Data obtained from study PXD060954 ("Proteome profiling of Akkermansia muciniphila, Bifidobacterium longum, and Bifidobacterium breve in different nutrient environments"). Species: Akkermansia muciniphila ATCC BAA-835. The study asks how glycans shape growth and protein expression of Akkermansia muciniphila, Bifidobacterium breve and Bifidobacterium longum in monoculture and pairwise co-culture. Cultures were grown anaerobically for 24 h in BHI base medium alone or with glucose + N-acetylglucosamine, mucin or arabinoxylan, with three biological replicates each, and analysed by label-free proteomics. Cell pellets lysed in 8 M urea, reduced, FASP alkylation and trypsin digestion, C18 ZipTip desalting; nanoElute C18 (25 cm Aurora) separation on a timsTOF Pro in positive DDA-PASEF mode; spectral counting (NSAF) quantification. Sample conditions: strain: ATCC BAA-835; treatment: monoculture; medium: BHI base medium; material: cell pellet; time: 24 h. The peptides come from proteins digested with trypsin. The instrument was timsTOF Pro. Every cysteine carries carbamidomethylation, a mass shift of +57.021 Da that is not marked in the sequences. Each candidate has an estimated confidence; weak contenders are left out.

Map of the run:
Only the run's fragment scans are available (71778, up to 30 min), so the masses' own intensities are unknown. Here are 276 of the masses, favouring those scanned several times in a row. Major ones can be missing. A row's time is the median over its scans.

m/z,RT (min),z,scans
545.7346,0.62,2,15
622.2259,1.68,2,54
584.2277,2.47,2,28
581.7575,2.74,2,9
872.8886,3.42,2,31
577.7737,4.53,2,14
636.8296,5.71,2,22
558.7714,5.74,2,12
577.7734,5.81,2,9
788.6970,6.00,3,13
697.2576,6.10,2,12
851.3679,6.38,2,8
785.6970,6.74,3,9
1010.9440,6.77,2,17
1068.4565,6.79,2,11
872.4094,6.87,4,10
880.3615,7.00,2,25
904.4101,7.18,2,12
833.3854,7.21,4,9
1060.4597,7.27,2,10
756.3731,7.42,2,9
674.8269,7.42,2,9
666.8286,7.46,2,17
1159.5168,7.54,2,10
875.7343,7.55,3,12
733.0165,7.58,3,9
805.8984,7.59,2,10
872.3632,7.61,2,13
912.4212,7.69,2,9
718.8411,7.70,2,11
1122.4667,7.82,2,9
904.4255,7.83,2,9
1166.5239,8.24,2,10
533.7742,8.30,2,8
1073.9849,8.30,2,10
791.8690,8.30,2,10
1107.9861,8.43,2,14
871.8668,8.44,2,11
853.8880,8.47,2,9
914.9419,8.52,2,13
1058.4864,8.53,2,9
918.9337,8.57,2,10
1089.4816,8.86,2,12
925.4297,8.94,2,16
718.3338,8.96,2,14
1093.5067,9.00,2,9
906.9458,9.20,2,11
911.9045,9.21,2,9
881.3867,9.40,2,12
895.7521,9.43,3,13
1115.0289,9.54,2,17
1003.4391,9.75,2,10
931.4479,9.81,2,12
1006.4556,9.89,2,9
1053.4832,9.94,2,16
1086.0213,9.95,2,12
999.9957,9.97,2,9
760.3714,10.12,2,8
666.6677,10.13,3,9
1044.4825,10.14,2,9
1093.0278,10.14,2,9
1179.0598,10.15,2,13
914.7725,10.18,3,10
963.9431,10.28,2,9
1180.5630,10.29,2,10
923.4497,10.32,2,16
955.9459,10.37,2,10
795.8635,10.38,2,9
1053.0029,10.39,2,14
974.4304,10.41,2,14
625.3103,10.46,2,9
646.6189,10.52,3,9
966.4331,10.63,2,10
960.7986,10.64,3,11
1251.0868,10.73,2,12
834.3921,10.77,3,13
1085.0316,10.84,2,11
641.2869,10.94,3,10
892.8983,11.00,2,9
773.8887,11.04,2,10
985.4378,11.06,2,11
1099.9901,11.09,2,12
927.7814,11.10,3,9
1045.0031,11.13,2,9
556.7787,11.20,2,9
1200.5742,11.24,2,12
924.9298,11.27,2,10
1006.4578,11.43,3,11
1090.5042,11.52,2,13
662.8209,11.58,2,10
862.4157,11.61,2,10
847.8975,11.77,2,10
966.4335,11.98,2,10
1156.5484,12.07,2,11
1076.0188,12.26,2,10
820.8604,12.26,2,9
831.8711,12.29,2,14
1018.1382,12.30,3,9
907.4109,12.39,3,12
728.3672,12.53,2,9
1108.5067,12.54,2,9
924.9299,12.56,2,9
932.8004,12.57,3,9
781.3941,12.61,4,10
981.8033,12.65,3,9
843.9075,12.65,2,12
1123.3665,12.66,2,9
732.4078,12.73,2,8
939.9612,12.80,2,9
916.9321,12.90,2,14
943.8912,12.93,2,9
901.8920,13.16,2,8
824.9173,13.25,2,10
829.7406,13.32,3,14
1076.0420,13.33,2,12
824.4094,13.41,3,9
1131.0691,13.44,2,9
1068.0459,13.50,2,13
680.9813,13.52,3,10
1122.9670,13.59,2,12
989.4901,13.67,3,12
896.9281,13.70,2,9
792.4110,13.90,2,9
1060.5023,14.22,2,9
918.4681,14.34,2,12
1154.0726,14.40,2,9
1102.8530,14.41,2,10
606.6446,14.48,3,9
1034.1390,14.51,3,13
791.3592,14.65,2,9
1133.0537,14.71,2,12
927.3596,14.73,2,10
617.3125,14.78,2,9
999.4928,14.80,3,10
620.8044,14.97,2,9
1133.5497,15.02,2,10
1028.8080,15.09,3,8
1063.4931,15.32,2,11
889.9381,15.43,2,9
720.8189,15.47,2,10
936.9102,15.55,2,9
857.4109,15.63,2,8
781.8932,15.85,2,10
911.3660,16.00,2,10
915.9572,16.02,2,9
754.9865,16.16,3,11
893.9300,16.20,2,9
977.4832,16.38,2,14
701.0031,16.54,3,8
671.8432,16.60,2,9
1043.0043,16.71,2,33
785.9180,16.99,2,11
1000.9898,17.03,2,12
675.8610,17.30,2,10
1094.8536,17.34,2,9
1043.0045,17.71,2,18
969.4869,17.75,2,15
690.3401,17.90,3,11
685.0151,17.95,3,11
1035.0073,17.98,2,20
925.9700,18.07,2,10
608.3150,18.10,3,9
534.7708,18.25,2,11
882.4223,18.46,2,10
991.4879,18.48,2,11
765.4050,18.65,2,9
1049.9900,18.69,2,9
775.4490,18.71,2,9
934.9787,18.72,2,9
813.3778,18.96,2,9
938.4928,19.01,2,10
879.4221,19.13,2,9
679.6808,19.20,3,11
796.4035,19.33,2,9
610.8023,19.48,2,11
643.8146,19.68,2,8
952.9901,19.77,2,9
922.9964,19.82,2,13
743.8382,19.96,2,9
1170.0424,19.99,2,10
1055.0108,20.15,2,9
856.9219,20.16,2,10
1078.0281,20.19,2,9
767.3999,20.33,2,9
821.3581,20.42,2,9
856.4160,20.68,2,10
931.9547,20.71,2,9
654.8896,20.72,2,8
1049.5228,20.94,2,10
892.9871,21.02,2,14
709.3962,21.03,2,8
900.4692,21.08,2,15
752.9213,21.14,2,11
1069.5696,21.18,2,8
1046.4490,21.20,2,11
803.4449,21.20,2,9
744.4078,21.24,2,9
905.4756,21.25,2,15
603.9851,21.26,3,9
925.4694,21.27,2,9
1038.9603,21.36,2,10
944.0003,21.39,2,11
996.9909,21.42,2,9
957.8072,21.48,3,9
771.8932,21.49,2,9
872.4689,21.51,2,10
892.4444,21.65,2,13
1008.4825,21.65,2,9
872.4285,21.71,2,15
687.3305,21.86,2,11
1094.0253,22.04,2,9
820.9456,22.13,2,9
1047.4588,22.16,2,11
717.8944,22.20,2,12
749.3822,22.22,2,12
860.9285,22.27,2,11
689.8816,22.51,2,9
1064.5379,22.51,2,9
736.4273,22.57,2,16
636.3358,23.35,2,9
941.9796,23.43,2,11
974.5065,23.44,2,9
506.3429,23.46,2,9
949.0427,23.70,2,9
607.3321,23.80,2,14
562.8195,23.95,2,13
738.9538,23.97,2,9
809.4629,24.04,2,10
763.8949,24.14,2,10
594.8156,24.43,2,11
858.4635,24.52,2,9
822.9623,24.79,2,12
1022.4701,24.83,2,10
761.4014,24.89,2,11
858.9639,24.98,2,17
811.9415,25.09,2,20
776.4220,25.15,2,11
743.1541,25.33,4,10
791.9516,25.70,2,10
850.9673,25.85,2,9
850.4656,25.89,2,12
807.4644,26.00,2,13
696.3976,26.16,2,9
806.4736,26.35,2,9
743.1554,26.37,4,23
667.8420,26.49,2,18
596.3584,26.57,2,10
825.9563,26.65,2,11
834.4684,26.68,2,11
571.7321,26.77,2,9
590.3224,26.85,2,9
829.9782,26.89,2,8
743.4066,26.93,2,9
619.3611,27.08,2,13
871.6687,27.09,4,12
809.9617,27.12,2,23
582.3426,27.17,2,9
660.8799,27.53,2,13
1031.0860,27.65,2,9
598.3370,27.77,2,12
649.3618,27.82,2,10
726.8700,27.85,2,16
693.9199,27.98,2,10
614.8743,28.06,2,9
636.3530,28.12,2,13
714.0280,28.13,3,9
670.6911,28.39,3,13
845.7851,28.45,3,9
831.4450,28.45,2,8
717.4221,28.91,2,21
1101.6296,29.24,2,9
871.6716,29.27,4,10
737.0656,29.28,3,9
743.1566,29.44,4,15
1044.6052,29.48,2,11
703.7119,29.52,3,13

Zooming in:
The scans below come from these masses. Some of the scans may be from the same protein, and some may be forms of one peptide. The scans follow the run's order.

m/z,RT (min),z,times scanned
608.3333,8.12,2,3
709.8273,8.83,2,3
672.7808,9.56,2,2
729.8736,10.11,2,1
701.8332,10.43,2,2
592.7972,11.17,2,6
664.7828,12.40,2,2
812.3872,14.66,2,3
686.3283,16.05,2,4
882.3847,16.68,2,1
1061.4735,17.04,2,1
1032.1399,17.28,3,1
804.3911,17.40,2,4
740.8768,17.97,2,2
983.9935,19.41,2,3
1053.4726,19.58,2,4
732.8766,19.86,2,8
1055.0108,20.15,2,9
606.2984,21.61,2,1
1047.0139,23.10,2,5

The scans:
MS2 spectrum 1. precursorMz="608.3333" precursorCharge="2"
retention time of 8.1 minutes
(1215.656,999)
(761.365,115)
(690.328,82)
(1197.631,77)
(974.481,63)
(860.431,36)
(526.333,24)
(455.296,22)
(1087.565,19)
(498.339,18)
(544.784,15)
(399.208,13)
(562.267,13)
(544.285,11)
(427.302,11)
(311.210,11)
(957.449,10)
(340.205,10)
Fragment assignments:
399.21	y3
562.27	y4
690.33	y6
761.37	y7
860.43	y8
974.48	y9
1087.57	y10
544.29	y10++
455.30	b4
526.33	b5
957.45	y9-NH3
427.30	a4
498.34	a5
1215.66	prec
Likeliest peptide: KLNVAGAYHSR, 99%
Source protein: Malonyl CoA-acyl carrier protein transacylase (Amuc_1507, B2UL55)

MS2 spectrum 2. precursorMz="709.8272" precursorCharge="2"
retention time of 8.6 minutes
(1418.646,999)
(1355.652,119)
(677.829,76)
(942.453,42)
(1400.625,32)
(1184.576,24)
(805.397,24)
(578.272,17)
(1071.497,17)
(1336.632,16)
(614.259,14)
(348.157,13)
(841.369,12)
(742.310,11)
Fragment assignments:
578.27	y5
805.40	y7
942.45	y8
1071.50	y9
1184.58	y10
348.16	b3
614.26	b5
742.31	b6
677.83	prec-CH4SO++
1418.65	prec
Likeliest peptide: SM[+15.9949]LEHQVCGSVR, 90%
Source protein: Malonyl CoA-acyl carrier protein transacylase (Amuc_1507, B2UL55)

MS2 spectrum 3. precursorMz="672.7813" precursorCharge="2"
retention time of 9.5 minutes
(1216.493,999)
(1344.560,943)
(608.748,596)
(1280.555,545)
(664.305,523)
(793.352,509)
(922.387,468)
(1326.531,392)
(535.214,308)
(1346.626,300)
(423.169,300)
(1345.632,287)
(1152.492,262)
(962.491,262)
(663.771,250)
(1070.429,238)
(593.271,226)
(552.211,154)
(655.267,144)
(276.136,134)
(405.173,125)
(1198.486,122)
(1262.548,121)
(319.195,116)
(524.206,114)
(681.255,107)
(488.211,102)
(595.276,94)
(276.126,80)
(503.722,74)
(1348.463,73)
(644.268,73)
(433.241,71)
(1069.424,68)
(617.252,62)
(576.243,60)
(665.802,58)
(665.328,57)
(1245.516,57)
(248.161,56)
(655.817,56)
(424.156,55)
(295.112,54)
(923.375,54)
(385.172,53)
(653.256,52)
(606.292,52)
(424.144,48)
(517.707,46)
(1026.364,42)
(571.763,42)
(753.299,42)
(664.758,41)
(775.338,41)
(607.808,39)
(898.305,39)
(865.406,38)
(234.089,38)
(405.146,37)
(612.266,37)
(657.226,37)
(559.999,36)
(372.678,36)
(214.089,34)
Fragment assignments:
248.16	y2
319.20	y3
433.24	y4
593.27	y5
664.31	y6
793.35	y7
922.39	y8
1069.42	y9
535.21	y9++
1216.49	y10
608.75	y10++
644.27	y11++
276.14	b3
423.17	b4
552.21	b5
681.26	b6
1026.36	b9
576.24	y5-NH3
775.34	y7-H2O
1152.49	y10-CH4SO
1198.49	y10-H2O
612.27	y11-CH4SO++
488.21	b5-CH4SO
617.25	b6-CH4SO
653.26	a6
663.77	prec-H2O++
1344.56	prec
295.11	int FM[+15.9949]
424.16	int FM[+15.9949]E
Likeliest peptide: GAFM[+15.9949]EEACNATK, 99%
Source protein: Malonyl CoA-acyl carrier protein transacylase (Amuc_1507, B2UL55)

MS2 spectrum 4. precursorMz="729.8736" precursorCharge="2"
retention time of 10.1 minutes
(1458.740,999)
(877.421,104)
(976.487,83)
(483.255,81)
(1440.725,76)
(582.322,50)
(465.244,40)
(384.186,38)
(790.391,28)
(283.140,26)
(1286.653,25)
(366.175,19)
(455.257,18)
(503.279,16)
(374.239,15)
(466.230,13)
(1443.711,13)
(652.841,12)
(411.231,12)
Fragment assignments:
374.24	y4
503.28	y5
790.39	y8
877.42	y9
976.49	y10
652.84	y13++
283.14	b3
384.19	b4
483.26	b5
582.32	b6
1286.65	y13-H2O
366.18	b4-H2O
465.24	b5-H2O
466.23	b5-NH3
455.26	a5
1458.74	prec
Likeliest peptide: PGQTVVSGTEEGVAK, 99%
Source protein: Malonyl CoA-acyl carrier protein transacylase (Amuc_1507, B2UL55)

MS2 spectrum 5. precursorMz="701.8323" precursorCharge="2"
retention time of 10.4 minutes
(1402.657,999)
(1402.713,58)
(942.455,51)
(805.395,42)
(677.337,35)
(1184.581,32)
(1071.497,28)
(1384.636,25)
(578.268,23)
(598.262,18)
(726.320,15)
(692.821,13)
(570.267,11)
Relative to scan 2, the neutral mass is about 15.99 Da lighter. Recurring here: that scan's y5, y7, y8, y9 and y10. Moved by the same mass: that scan's b5 to 598.26, b6 to 726.32.
Fragment assignments:
578.27	y5
677.34	y6
805.40	y7
942.46	y8
1071.50	y9
1184.58	y10
598.26	b5
726.32	b6
570.27	a5
692.82	prec-H2O++
1402.66	prec
Likeliest peptide: SMLEHQVCGSVR, 99%
Source protein: Malonyl CoA-acyl carrier protein transacylase (Amuc_1507, B2UL55)

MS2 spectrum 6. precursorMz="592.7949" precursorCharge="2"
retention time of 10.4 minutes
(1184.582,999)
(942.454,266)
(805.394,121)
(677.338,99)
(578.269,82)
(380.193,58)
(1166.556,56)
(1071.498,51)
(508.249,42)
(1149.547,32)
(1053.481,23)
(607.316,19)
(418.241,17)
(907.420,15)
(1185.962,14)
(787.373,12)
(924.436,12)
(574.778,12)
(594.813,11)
Compared with scan 5, this peptide measures about 218.07 Da lighter. Recurring here: that scan's y5, y6, y7, y8 and y9. Shifted by that mass: scan 5's b5 to 380.19 (b3 here), b6 to 508.25 (b4 here).
Fragment assignments:
418.24	y4
578.27	y5
677.34	y6
805.39	y7
942.45	y8
1071.50	y9
380.19	b3
508.25	b4
607.32	b5
924.44	y8-H2O
1053.48	y9-H2O
1184.58	prec
Likeliest peptide: LEHQVCGSVR, 99%
Source protein: Malonyl CoA-acyl carrier protein transacylase (Amuc_1507, B2UL55)

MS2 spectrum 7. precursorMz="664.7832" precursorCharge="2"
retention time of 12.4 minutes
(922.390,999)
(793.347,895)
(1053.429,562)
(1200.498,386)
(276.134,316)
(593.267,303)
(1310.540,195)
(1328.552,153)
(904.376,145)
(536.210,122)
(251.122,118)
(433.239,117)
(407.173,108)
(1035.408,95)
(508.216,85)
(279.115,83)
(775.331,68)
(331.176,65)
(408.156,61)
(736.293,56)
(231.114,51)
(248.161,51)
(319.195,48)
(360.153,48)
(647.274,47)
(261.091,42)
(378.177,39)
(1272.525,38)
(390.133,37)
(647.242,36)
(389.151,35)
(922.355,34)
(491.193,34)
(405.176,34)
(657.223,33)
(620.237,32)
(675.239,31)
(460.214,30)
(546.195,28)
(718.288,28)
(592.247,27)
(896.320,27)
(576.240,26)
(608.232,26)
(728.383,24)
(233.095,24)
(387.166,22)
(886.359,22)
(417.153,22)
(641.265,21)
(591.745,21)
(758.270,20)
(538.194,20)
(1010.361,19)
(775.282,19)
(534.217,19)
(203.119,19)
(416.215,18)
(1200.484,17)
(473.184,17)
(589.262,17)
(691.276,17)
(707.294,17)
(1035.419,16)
Compared with scan 3, the neutral mass is about 16.00 Da lighter. Shared peaks include that scan's b3, y2, y3, y4, y5, y7 and y8. Moved by the same mass: scan 3's b4 to 407.17, b5 to 536.21, b9 to 1010.36, y9 to 1053.43, y10 to 1200.50.
Fragment assignments:
248.16	y2
319.20	y3
433.24	y4
593.27	y5
793.35	y7
922.39	y8
1053.43	y9
1200.50	y10
276.13	b3
407.17	b4
536.21	b5
736.29	b7
896.32	b8
1010.36	b9
416.22	y4-NH3
576.24	y5-NH3
647.27	y6-NH3
775.33	y7-H2O
904.38	y8-H2O
1035.42	y9-H2O
591.75	y10-H2O++
647.24	b6-H2O
718.29	b7-H2O
1328.55	prec
233.10	int ME-CO
251.12	int FM-CO
261.09	int ME
279.12	int FM
390.13	int MEE
408.16	int FME
417.15	int ACNA
592.25	y10-H2O++ isotope
Likeliest peptide: GAFMEEACNATK, 99%
Source protein: Malonyl CoA-acyl carrier protein transacylase (Amuc_1507, B2UL55)

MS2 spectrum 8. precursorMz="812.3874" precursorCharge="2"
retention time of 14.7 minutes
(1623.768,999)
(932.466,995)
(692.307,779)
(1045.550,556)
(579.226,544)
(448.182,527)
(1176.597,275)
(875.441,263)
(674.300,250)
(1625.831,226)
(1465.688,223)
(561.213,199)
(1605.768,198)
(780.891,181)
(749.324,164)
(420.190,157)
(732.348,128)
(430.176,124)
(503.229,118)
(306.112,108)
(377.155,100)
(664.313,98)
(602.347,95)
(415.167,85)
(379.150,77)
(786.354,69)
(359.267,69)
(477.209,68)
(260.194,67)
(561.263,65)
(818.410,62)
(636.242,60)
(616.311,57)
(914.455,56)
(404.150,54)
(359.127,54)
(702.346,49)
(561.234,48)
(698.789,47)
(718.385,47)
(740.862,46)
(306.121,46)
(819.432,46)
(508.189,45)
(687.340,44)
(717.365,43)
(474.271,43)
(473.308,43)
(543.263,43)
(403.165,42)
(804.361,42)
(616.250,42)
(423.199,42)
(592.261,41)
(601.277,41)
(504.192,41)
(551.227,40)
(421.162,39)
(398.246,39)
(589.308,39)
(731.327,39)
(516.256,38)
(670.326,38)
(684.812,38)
Fragment assignments:
260.19	y2
359.27	y3
473.31	y4
602.35	y5
717.37	y6
818.41	y7
875.44	y8
932.47	y9
1045.55	y10
1176.60	y11
1465.69	y14
306.11	b3
377.16	b4
448.18	b5
579.23	b6
692.31	b7
749.32	b8
914.46	y9-H2O
430.18	b5-H2O
561.21	b6-H2O
674.30	b7-H2O
731.33	b8-H2O
420.19	a5
551.23	a6
664.31	a7
1623.77	prec
Likeliest peptide: GTM[+15.9949]AAMIGGTDENVIK, 99%
Source protein: Malonyl CoA-acyl carrier protein transacylase (Amuc_1507, B2UL55)

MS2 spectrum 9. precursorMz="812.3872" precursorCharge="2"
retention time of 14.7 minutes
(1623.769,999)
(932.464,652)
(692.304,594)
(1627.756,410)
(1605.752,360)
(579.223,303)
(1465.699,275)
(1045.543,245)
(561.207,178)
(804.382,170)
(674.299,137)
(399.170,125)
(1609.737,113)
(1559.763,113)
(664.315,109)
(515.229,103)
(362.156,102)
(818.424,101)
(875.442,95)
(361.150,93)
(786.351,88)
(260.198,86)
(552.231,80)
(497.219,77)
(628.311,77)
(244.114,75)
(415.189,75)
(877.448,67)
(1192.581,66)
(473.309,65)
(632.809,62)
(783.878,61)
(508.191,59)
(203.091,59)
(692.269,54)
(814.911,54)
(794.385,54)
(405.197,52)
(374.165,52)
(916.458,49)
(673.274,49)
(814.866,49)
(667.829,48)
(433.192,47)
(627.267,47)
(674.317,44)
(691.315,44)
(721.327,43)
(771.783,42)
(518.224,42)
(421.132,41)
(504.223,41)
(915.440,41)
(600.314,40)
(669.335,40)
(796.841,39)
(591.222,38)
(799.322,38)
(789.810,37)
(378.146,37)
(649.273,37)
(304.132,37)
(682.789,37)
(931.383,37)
The same precursor as scan 8 and at about the same time. A modification may sit on another residue here, which would move the fragments between the two sites. Shared peaks include that scan's b7, y2, y4, y7, y8, y9, y10 and y14.
Fragment assignments:
260.20	y2
473.31	y4
818.42	y7
875.44	y8
932.46	y9
1045.54	y10
1192.58	y11
667.83	y13++
1465.70	y14
783.88	y15++
361.15	b4
579.22	b6
692.30	b7
915.44	y9-NH3
561.21	b6-H2O
628.31	b7-CH4SO
674.30	b7-H2O
664.32	a7
1623.77	prec
304.13	int TMA
Likeliest peptide: GTMAAM[+15.9949]IGGTDENVIK, 99%
Source protein: Malonyl CoA-acyl carrier protein transacylase (Amuc_1507, B2UL55)

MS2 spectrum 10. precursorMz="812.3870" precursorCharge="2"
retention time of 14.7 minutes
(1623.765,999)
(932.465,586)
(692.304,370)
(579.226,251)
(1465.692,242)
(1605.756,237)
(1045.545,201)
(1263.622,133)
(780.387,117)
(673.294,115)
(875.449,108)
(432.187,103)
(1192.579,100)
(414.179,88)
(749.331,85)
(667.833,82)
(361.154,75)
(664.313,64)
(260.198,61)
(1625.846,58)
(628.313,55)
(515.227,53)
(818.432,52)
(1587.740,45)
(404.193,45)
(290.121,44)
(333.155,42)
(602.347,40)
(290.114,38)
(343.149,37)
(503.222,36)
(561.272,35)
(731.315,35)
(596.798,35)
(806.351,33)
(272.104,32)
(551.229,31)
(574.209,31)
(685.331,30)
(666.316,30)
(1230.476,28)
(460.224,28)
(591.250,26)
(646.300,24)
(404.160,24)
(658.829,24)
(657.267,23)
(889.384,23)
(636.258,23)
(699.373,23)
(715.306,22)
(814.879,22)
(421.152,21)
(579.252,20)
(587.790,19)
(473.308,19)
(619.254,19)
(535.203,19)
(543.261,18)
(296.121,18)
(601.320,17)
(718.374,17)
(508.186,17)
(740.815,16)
The same precursor as scan 9 and at about the same time. The peaks in common include that scan's y4, y7, y8, y9, y10, y11, y13++ and y14.
Fragment assignments:
260.20	y2
473.31	y4
602.35	y5
818.43	y7
875.45	y8
932.47	y9
1045.55	y10
1192.58	y11
596.80	y11++
1263.62	y12
667.83	y13++
1465.69	y14
290.11	b3
361.15	b4
432.19	b5
579.23	b6
692.30	b7
749.33	b8
806.35	b9
699.37	y6-H2O
587.79	y11-H2O++
658.83	y13-H2O++
272.10	b3-H2O
343.15	b4-H2O
414.18	b5-H2O
515.23	b6-CH4SO
628.31	b7-CH4SO
685.33	b8-CH4SO
731.32	b8-H2O
889.38	b10-H2O
404.19	a5
551.23	a6
664.31	a7
780.39	prec-CH4SO++
1623.77	prec
Likeliest peptide: GTMAAM[+15.9949]IGGTDENVIK, 99%
Source protein: Malonyl CoA-acyl carrier protein transacylase (Amuc_1507, B2UL55)

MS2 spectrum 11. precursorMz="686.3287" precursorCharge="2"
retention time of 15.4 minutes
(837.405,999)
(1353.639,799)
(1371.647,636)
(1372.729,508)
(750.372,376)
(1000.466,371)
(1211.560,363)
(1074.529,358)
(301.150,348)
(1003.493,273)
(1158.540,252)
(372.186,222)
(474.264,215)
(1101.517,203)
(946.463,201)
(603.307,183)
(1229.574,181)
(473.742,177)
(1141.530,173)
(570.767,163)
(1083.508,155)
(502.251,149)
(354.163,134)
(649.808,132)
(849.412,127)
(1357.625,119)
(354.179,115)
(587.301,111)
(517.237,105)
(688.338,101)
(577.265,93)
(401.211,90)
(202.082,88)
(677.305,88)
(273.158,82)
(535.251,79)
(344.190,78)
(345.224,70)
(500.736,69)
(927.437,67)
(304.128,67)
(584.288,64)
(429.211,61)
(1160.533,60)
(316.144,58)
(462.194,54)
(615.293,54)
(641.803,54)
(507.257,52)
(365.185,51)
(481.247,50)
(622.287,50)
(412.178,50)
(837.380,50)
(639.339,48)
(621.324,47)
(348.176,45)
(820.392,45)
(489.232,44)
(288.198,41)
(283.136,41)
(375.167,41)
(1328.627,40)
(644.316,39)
Fragment assignments:
288.20	y2
345.22	y3
474.26	y4
603.31	y5
750.37	y6
837.41	y7
1000.47	y8
500.74	y8++
1101.52	y9
1158.54	y10
1229.57	y11
615.29	y11++
372.19	b5
535.25	b6
622.29	b7
820.39	y7-NH3
1083.51	y9-H2O
570.77	y10-H2O++
1211.56	y11-H2O
641.80	y12-H2O++
354.18	b5-H2O
517.24	b6-H2O
344.19	a5
507.26	a6
1371.65	prec
301.15	int AAGT
Likeliest peptide: AAAGTYSFEEGLR, 99%
Source protein: Malonyl CoA-acyl carrier protein transacylase (Amuc_1507, B2UL55)

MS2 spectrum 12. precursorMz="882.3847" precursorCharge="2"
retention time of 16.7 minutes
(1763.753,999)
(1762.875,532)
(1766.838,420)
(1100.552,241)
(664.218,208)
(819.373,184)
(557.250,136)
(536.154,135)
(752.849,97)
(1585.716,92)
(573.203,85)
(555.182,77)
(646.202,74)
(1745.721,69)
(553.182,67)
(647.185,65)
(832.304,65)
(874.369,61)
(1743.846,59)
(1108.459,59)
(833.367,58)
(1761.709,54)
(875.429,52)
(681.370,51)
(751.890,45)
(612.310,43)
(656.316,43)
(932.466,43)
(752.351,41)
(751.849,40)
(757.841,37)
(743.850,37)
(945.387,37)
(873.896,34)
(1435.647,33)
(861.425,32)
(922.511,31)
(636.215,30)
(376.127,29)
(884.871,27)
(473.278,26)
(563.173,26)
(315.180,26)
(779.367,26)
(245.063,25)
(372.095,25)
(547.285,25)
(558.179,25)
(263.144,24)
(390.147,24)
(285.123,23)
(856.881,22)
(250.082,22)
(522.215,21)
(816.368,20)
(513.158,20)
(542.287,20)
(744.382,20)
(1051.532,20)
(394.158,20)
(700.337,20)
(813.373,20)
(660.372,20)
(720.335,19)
Fragment assignments:
250.08	y2
557.25	y5
656.32	y6
819.37	y7
932.47	y8
1100.55	y10
751.85	y13++
376.13	b3
536.15	b4
664.22	b5
832.30	b7
945.39	b8
1108.46	b9
757.84	b13++
1585.72	b14
646.20	b5-H2O
647.19	b5-NH3
1763.75	prec
681.37	int PALYVH
752.35	y13++ isotope
Likeliest peptide: TCNCQPALYVHGLAC, 99%
Source protein: Malonyl CoA-acyl carrier protein transacylase (Amuc_1507, B2UL55)

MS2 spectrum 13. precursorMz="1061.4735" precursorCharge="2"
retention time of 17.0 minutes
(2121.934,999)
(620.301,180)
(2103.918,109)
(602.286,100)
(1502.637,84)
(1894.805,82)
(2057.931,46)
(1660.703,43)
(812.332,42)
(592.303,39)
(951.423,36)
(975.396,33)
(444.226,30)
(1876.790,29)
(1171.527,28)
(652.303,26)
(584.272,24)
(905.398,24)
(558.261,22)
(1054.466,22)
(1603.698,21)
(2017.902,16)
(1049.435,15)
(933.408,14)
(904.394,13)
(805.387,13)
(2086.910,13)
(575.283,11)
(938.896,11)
Fragment assignments:
652.30	y5
812.33	y6
975.40	y7
1171.53	y9
1502.64	y12
1603.70	y13
1660.70	y14
904.39	y15++
1894.81	y16
620.30	b6
951.42	b9
1876.79	b16
938.90	y16-H2O++
444.23	b4-H2O
602.29	b6-H2O
933.41	b9-H2O
592.30	a6
2121.93	prec
Likeliest peptide: NISFGTPSM[+15.9949]PVYCNYEAR, 99%
Source protein: Malonyl CoA-acyl carrier protein transacylase (Amuc_1507, B2UL55)

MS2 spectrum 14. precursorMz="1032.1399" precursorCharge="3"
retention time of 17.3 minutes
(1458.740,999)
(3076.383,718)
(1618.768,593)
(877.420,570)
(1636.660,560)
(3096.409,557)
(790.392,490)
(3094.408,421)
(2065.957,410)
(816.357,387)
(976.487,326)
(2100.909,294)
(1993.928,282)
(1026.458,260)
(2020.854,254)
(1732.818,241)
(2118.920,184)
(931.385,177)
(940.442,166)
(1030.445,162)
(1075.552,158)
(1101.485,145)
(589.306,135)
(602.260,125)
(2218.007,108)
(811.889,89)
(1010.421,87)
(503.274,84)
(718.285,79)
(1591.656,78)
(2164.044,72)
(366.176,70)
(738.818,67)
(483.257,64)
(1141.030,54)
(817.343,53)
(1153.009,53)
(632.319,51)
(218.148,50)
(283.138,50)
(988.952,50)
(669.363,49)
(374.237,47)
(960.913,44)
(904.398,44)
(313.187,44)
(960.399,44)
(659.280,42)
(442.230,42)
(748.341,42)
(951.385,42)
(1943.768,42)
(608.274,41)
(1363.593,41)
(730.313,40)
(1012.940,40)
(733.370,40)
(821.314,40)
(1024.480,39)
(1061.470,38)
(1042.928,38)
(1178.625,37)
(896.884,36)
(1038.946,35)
Against scan 4, the neutral mass is about 1635.67 Da heavier. Shared peaks include scan 4's y4, y5, y8, y9 and y10. Moved by the same mass: that scan's b5 to 2118.92 (b19 here), b6 to 2218.01 (b20 here).
Fragment assignments:
218.15	y2
374.24	y4
503.27	y5
632.32	y6
733.37	y7
790.39	y8
877.42	y9
976.49	y10
1075.55	y11
1458.74	y15
1618.77	y16
1732.82	y17
940.44	y18++
1993.93	y19
2164.04	y21
313.19	b3
442.23	b4
602.26	b5
816.36	b7
931.39	b8
1030.45	b9
1101.49	b10
1636.66	b14
2118.92	b19
2218.01	b20
988.95	y19-NH3++
1024.48	y20-NH3++
2100.91	b19-H2O
1026.46	prec-NH3+++
3094.41	prec
283.14	int PGQ
483.26	int PGQTV
Likeliest peptide: LAQECDVDVANFNCPGQTVVSGTEEGVAK, 99%
Source protein: Malonyl CoA-acyl carrier protein transacylase (Amuc_1507, B2UL55)

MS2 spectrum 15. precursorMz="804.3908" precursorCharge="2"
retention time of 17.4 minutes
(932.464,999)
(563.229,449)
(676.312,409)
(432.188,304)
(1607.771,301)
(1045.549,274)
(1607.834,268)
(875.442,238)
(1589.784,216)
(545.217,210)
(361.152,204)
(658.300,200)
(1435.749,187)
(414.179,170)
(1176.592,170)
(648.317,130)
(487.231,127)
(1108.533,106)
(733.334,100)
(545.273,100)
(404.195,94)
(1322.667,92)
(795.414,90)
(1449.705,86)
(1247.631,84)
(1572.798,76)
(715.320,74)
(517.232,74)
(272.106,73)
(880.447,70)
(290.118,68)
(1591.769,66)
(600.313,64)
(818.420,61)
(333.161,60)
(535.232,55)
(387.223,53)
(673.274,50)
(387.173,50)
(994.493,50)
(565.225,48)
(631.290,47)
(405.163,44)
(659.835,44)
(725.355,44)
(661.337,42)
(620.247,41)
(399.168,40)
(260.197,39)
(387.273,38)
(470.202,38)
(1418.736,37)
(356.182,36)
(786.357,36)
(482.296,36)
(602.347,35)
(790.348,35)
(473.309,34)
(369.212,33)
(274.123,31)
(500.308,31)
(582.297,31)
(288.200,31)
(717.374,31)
Compared with scan 10, the neutral mass is about 15.99 Da lighter. Shared peaks include scan 10's b5, y2, y4, y5, y7, y8, y9 and y10. Moved by the same mass: that scan's b6 to 563.23, b7 to 676.31, b8 to 733.33, b9 to 790.35, y11 to 1176.59.
Fragment assignments:
260.20	y2
473.31	y4
602.35	y5
717.37	y6
818.42	y7
875.44	y8
932.46	y9
1045.55	y10
1176.59	y11
1247.63	y12
659.84	y13++
1449.71	y14
725.36	y14++
290.12	b3
361.15	b4
432.19	b5
563.23	b6
676.31	b7
733.33	b8
790.35	b9
272.11	b3-H2O
414.18	b5-H2O
545.22	b6-H2O
658.30	b7-H2O
715.32	b8-H2O
404.20	a5
535.23	a6
648.32	a7
1607.77	prec
274.12	int MAA
405.16	int MAAM
Likeliest peptide: GTMAAMIGGTDENVIK, 99%
Source protein: Malonyl CoA-acyl carrier protein transacylase (Amuc_1507, B2UL55)
Probably co-isolated: TALTLNNDNTYVLR (2+, m/z 804.42): y2 288.20, b4 387.22, y3 387.27, b5 500.31, y7 880.45, y8 994.49, y9 1108.53, y11 1322.67, y12 1435.75

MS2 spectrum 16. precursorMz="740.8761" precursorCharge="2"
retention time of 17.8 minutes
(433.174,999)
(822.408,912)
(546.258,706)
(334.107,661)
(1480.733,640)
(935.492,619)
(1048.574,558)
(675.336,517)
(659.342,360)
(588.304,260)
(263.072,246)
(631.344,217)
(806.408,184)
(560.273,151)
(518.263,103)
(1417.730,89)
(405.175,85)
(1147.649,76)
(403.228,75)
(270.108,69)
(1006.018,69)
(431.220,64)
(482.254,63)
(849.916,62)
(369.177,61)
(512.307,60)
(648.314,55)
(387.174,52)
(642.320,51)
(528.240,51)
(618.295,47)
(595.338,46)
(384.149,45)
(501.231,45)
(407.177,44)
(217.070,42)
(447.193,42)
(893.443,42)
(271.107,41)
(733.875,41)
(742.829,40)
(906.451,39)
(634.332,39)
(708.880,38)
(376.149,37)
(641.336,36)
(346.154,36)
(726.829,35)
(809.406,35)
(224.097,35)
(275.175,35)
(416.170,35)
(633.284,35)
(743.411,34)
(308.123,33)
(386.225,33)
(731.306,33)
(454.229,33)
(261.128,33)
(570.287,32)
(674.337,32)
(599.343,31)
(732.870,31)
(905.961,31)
Fragment assignments:
275.18	y2
403.23	y4
588.30	y6
675.34	y7
822.41	y8
935.49	y9
1048.57	y10
1147.65	y11
263.07	b2
334.11	b3
433.17	b4
546.26	b5
659.34	b6
806.41	b7
893.44	b8
270.11	b3-CH4SO
369.18	b4-CH4SO
528.24	b5-H2O
641.34	b6-H2O
518.26	a5
631.34	a6
708.88	prec-CH4SO++
1480.73	prec
Likeliest peptide: M[+15.9949]DAVLLFSGQGAQK, 99%
Source protein: Malonyl CoA-acyl carrier protein transacylase (Amuc_1507, B2UL55)

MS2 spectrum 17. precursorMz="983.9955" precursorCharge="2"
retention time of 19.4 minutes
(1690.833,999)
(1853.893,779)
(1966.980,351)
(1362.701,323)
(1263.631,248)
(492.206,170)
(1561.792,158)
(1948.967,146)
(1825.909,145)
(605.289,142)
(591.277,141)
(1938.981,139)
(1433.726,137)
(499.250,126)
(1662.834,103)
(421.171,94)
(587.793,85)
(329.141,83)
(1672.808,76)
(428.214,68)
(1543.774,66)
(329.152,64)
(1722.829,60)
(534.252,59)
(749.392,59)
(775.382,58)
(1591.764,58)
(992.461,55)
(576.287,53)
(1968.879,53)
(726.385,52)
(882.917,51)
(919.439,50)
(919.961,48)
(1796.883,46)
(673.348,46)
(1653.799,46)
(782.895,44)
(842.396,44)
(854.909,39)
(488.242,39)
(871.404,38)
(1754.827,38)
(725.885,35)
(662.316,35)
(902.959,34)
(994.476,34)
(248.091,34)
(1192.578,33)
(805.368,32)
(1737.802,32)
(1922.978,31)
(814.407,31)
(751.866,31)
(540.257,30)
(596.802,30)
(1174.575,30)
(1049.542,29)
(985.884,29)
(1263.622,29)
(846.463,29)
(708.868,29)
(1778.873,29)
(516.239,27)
Fragment assignments: no ion series assigned
Likeliest peptide: not identified

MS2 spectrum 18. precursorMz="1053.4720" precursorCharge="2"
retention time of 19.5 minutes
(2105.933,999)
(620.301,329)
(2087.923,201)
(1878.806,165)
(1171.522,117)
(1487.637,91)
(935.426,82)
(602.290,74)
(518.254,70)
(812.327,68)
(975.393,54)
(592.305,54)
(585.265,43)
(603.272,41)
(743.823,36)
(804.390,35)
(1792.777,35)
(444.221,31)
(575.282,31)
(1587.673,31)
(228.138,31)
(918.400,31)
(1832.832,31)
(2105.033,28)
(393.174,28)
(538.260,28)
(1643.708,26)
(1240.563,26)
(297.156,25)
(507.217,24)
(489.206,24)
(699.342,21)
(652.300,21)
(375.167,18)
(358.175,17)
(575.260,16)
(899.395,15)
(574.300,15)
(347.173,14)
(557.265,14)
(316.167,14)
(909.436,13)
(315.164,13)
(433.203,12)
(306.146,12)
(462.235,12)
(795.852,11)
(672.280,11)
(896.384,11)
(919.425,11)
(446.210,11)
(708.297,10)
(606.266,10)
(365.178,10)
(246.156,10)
Relative to scan 13, the neutral mass is about 16.00 Da lighter. The peaks in common include that scan's b6, y5, y6, y7 and y9. Shifted by that mass, divided by the ion's charge: scan 13's b9 to 935.43, y13 to 1587.67, y15++ to 896.38, y16 to 1878.81.
Fragment assignments:
246.16	y2
538.26	y4
652.30	y5
812.33	y6
975.39	y7
1171.52	y9
743.82	y12++
1587.67	y13
896.38	y15++
1878.81	y16
228.14	b2
315.16	b3
462.24	b4
620.30	b6
804.39	b8
935.43	b9
358.18	y3-NH3
297.16	b3-H2O
444.22	b4-H2O
602.29	b6-H2O
603.27	b6-NH3
699.34	b7-H2O
918.40	b9-NH3
592.31	a6
2105.93	prec
393.17	int SFGT
Likeliest peptide: NISFGTPSMPVYCNYEAR, 99%
Source protein: Malonyl CoA-acyl carrier protein transacylase (Amuc_1507, B2UL55)

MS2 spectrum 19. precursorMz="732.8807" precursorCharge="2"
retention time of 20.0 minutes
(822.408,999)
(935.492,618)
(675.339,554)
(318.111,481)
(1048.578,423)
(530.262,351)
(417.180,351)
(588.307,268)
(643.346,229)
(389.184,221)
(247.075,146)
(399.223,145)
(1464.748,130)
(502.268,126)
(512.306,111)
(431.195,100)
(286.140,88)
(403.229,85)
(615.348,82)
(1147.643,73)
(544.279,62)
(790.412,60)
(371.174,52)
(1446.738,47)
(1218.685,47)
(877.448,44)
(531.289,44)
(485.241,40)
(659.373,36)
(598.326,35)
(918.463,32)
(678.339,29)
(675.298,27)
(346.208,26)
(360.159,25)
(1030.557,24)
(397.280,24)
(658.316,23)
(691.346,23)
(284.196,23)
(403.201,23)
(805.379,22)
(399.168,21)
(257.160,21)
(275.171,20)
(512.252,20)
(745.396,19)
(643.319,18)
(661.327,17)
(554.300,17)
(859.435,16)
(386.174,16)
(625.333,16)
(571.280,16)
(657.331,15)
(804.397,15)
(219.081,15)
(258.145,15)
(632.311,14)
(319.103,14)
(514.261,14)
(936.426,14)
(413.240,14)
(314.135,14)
Against scan 16, the neutral mass is about 15.99 Da lighter. Shared peaks include scan 16's y2, y4, y6, y7, y8, y9, y10 and y11. Moved by the same mass: scan 16's b2 to 247.08, b3 to 318.11, b4 to 417.18, b5 to 530.26, b6 to 643.35.
Fragment assignments:
275.17	y2
346.21	y3
403.23	y4
531.29	y5
588.31	y6
675.34	y7
822.41	y8
935.49	y9
1048.58	y10
1147.64	y11
1218.69	y12
247.08	b2
318.11	b3
417.18	b4
530.26	b5
643.35	b6
790.41	b7
877.45	b8
257.16	y2-H2O
258.15	y2-NH3
514.26	y5-NH3
571.28	y6-NH3
657.33	y7-H2O
658.32	y7-NH3
804.40	y8-H2O
805.38	y8-NH3
918.46	y9-NH3
1030.56	y10-H2O
399.17	b4-H2O
512.25	b5-H2O
625.33	b6-H2O
859.44	b8-H2O
219.08	a2
389.18	a4
502.27	a5
615.35	a6
1464.75	prec
284.20	int AVL
286.14	int DAV
397.28	int AVLL
399.22	int DAVL
Likeliest peptide: MDAVLLFSGQGAQK, 99%
Source protein: Malonyl CoA-acyl carrier protein transacylase (Amuc_1507, B2UL55)

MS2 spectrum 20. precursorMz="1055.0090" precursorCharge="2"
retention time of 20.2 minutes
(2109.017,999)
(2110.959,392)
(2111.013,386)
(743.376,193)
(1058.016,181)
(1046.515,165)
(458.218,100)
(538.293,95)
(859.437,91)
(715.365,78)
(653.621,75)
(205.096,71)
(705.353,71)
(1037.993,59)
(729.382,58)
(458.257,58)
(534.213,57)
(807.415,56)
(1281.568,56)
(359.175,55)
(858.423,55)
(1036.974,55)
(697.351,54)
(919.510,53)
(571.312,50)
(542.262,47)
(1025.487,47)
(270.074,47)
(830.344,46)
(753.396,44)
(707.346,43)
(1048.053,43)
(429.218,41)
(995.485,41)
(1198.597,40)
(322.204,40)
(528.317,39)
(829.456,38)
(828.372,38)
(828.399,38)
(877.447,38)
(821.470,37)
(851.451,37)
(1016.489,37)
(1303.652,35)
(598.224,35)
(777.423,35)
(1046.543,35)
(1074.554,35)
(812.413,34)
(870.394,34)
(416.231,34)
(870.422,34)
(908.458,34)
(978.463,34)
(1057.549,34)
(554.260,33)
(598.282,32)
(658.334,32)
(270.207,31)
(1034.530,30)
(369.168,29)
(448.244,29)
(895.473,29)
Fragment assignments:
858.42	y8
1281.57	y11
458.22	b5
571.31	b6
658.33	b7
729.38	b8
1046.52	prec-NH3++
Likeliest peptide: ALGESLSAVM[+15.9949]FEGPGEELTR, 90%
Source protein: Malonyl CoA-acyl carrier protein transacylase (Amuc_1507, B2UL55)

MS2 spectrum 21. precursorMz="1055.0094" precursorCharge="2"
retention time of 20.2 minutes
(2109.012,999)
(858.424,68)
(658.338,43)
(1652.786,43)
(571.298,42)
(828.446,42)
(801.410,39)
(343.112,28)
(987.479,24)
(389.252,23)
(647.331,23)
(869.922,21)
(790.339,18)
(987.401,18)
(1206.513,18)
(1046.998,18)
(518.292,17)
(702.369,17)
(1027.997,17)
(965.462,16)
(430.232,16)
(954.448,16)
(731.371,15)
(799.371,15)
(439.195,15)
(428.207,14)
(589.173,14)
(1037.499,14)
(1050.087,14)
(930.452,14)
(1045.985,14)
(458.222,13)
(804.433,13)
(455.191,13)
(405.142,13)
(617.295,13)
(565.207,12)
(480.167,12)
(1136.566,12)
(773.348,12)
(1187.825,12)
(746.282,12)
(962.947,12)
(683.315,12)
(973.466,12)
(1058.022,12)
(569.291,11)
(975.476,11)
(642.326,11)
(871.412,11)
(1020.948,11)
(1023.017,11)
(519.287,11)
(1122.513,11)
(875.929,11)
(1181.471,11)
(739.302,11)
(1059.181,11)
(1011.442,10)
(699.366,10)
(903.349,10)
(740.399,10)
The same precursor as scan 20 and at about the same time. The peaks in common include that scan's b5, b6, b7 and y8.
Fragment assignments:
389.25	y3
518.29	y4
647.33	y5
801.41	y7
858.42	y8
987.48	y9
869.92	y16++
962.95	y18++
458.22	b5
571.30	b6
658.34	b7
828.45	b9
975.48	b10
954.45	y18-NH3++
2109.01	prec
Likeliest peptide: ALGESLSAVM[+15.9949]FEGPGEELTR, 99%
Source protein: Malonyl CoA-acyl carrier protein transacylase (Amuc_1507, B2UL55)

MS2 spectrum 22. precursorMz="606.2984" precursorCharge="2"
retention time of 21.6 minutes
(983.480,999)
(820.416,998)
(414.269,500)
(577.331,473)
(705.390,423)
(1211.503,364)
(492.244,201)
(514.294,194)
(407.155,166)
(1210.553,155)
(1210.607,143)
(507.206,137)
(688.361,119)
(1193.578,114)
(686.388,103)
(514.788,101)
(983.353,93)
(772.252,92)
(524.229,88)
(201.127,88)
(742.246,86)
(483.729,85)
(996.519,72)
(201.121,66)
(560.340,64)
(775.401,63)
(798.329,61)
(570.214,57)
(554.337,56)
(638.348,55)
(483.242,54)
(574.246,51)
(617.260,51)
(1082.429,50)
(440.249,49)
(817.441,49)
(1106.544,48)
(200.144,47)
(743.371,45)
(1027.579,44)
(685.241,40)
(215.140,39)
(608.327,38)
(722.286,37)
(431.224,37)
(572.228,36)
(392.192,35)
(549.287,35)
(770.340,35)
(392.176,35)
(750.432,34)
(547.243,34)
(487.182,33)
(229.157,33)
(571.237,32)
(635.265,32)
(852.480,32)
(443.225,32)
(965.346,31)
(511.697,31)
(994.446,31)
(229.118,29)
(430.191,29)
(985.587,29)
Fragment assignments:
414.27	y4
577.33	y5
705.39	y6
820.42	y7
983.48	y8
492.24	y8++
229.12	b2
392.18	b3
507.21	b4
635.27	b5
798.33	b6
994.45	b8
688.36	y6-NH3
483.24	y8-H2O++
483.73	y8-NH3++
617.26	b5-H2O
201.12	a2
407.16	int YDQ
431.22	int YPVA
570.21	int YDQY
Likeliest peptide: DLYDQYPVAK, 99%
Source protein: Malonyl CoA-acyl carrier protein transacylase (Amuc_1507, B2UL55)

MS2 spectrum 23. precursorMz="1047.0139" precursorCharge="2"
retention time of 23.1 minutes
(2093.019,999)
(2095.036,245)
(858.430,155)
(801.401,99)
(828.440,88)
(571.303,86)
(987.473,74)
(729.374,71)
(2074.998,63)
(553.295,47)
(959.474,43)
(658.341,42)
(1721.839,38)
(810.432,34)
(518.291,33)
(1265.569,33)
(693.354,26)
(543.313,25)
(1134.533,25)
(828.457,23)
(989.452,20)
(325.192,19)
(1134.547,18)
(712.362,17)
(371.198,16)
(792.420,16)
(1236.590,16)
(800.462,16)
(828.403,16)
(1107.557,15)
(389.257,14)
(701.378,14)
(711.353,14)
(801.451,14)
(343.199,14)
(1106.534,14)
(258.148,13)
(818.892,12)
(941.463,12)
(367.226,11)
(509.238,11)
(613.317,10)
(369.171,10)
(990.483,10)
Compared with scan 20, this peptide measures about 15.99 Da lighter. The peaks in common include scan 20's b6, b7, b8 and y8. Moved by the same mass: that scan's y11 to 1265.57.
Fragment assignments:
389.26	y3
518.29	y4
801.40	y7
858.43	y8
987.47	y9
1134.55	y10
1265.57	y11
371.20	b4
571.30	b6
658.34	b7
729.37	b8
828.44	b9
959.47	b10
1106.53	b11
553.30	b6-H2O
810.43	b9-H2O
941.46	b10-H2O
543.31	a6
701.38	a8
2093.02	prec
Likeliest peptide: ALGESLSAVMFEGPGEELTR, 99%
Source protein: Malonyl CoA-acyl carrier protein transacylase (Amuc_1507, B2UL55)

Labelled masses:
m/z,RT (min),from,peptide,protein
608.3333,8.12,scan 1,KLNVAGAYHSR,Malonyl CoA-acyl carrier protein transacylase (B2UL55)
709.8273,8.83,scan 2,SM[+15.9949]LEHQVCGSVR,Malonyl CoA-acyl carrier protein transacylase (B2UL55)
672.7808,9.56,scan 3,GAFM[+15.9949]EEACNATK,Malonyl CoA-acyl carrier protein transacylase (B2UL55)
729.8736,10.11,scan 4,PGQTVVSGTEEGVAK,Malonyl CoA-acyl carrier protein transacylase (B2UL55)
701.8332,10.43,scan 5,SMLEHQVCGSVR,Malonyl CoA-acyl carrier protein transacylase (B2UL55)
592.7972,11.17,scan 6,LEHQVCGSVR,Malonyl CoA-acyl carrier protein transacylase (B2UL55)
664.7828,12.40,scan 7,GAFMEEACNATK,Malonyl CoA-acyl carrier protein transacylase (B2UL55)
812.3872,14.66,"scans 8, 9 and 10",GTMAAM[+15.9949]IGGTDENVIK,Malonyl CoA-acyl carrier protein transacylase (B2UL55)
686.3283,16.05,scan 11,AAAGTYSFEEGLR,Malonyl CoA-acyl carrier protein transacylase (B2UL55)
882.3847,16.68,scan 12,TCNCQPALYVHGLAC,Malonyl CoA-acyl carrier protein transacylase (B2UL55)
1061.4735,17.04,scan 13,NISFGTPSM[+15.9949]PVYCNYEAR,Malonyl CoA-acyl carrier protein transacylase (B2UL55)
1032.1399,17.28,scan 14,LAQECDVDVANFNCPGQTVVSGTEEGVAK,Malonyl CoA-acyl carrier protein transacylase (B2UL55)
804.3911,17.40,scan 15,GTMAAMIGGTDENVIK,Malonyl CoA-acyl carrier protein transacylase (B2UL55)
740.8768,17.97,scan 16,M[+15.9949]DAVLLFSGQGAQK,Malonyl CoA-acyl carrier protein transacylase (B2UL55)
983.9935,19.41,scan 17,unknown,-
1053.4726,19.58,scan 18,NISFGTPSMPVYCNYEAR,Malonyl CoA-acyl carrier protein transacylase (B2UL55)
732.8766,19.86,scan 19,MDAVLLFSGQGAQK,Malonyl CoA-acyl carrier protein transacylase (B2UL55)
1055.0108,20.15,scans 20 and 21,ALGESLSAVM[+15.9949]FEGPGEELTR,Malonyl CoA-acyl carrier protein transacylase (B2UL55)
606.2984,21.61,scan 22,DLYDQYPVAK,Malonyl CoA-acyl carrier protein transacylase (B2UL55)
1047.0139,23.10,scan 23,ALGESLSAVMFEGPGEELTR,Malonyl CoA-acyl carrier protein transacylase (B2UL55)

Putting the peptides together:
- Scans 1, 2, 3, 4, 5, 6, 7, 8, 9, 10, 11, 12, 13, 14, 15, 16, 18, 19, 20, 21, 22 and 23: 13 peptides of Malonyl CoA-acyl carrier protein transacylase (Amuc_1507, B2UL55). These scans cover residues 1-14, 20-29, 38-72, 100-112, 118-174, 189-199, 214-231 and 241-252 of its 308 residues.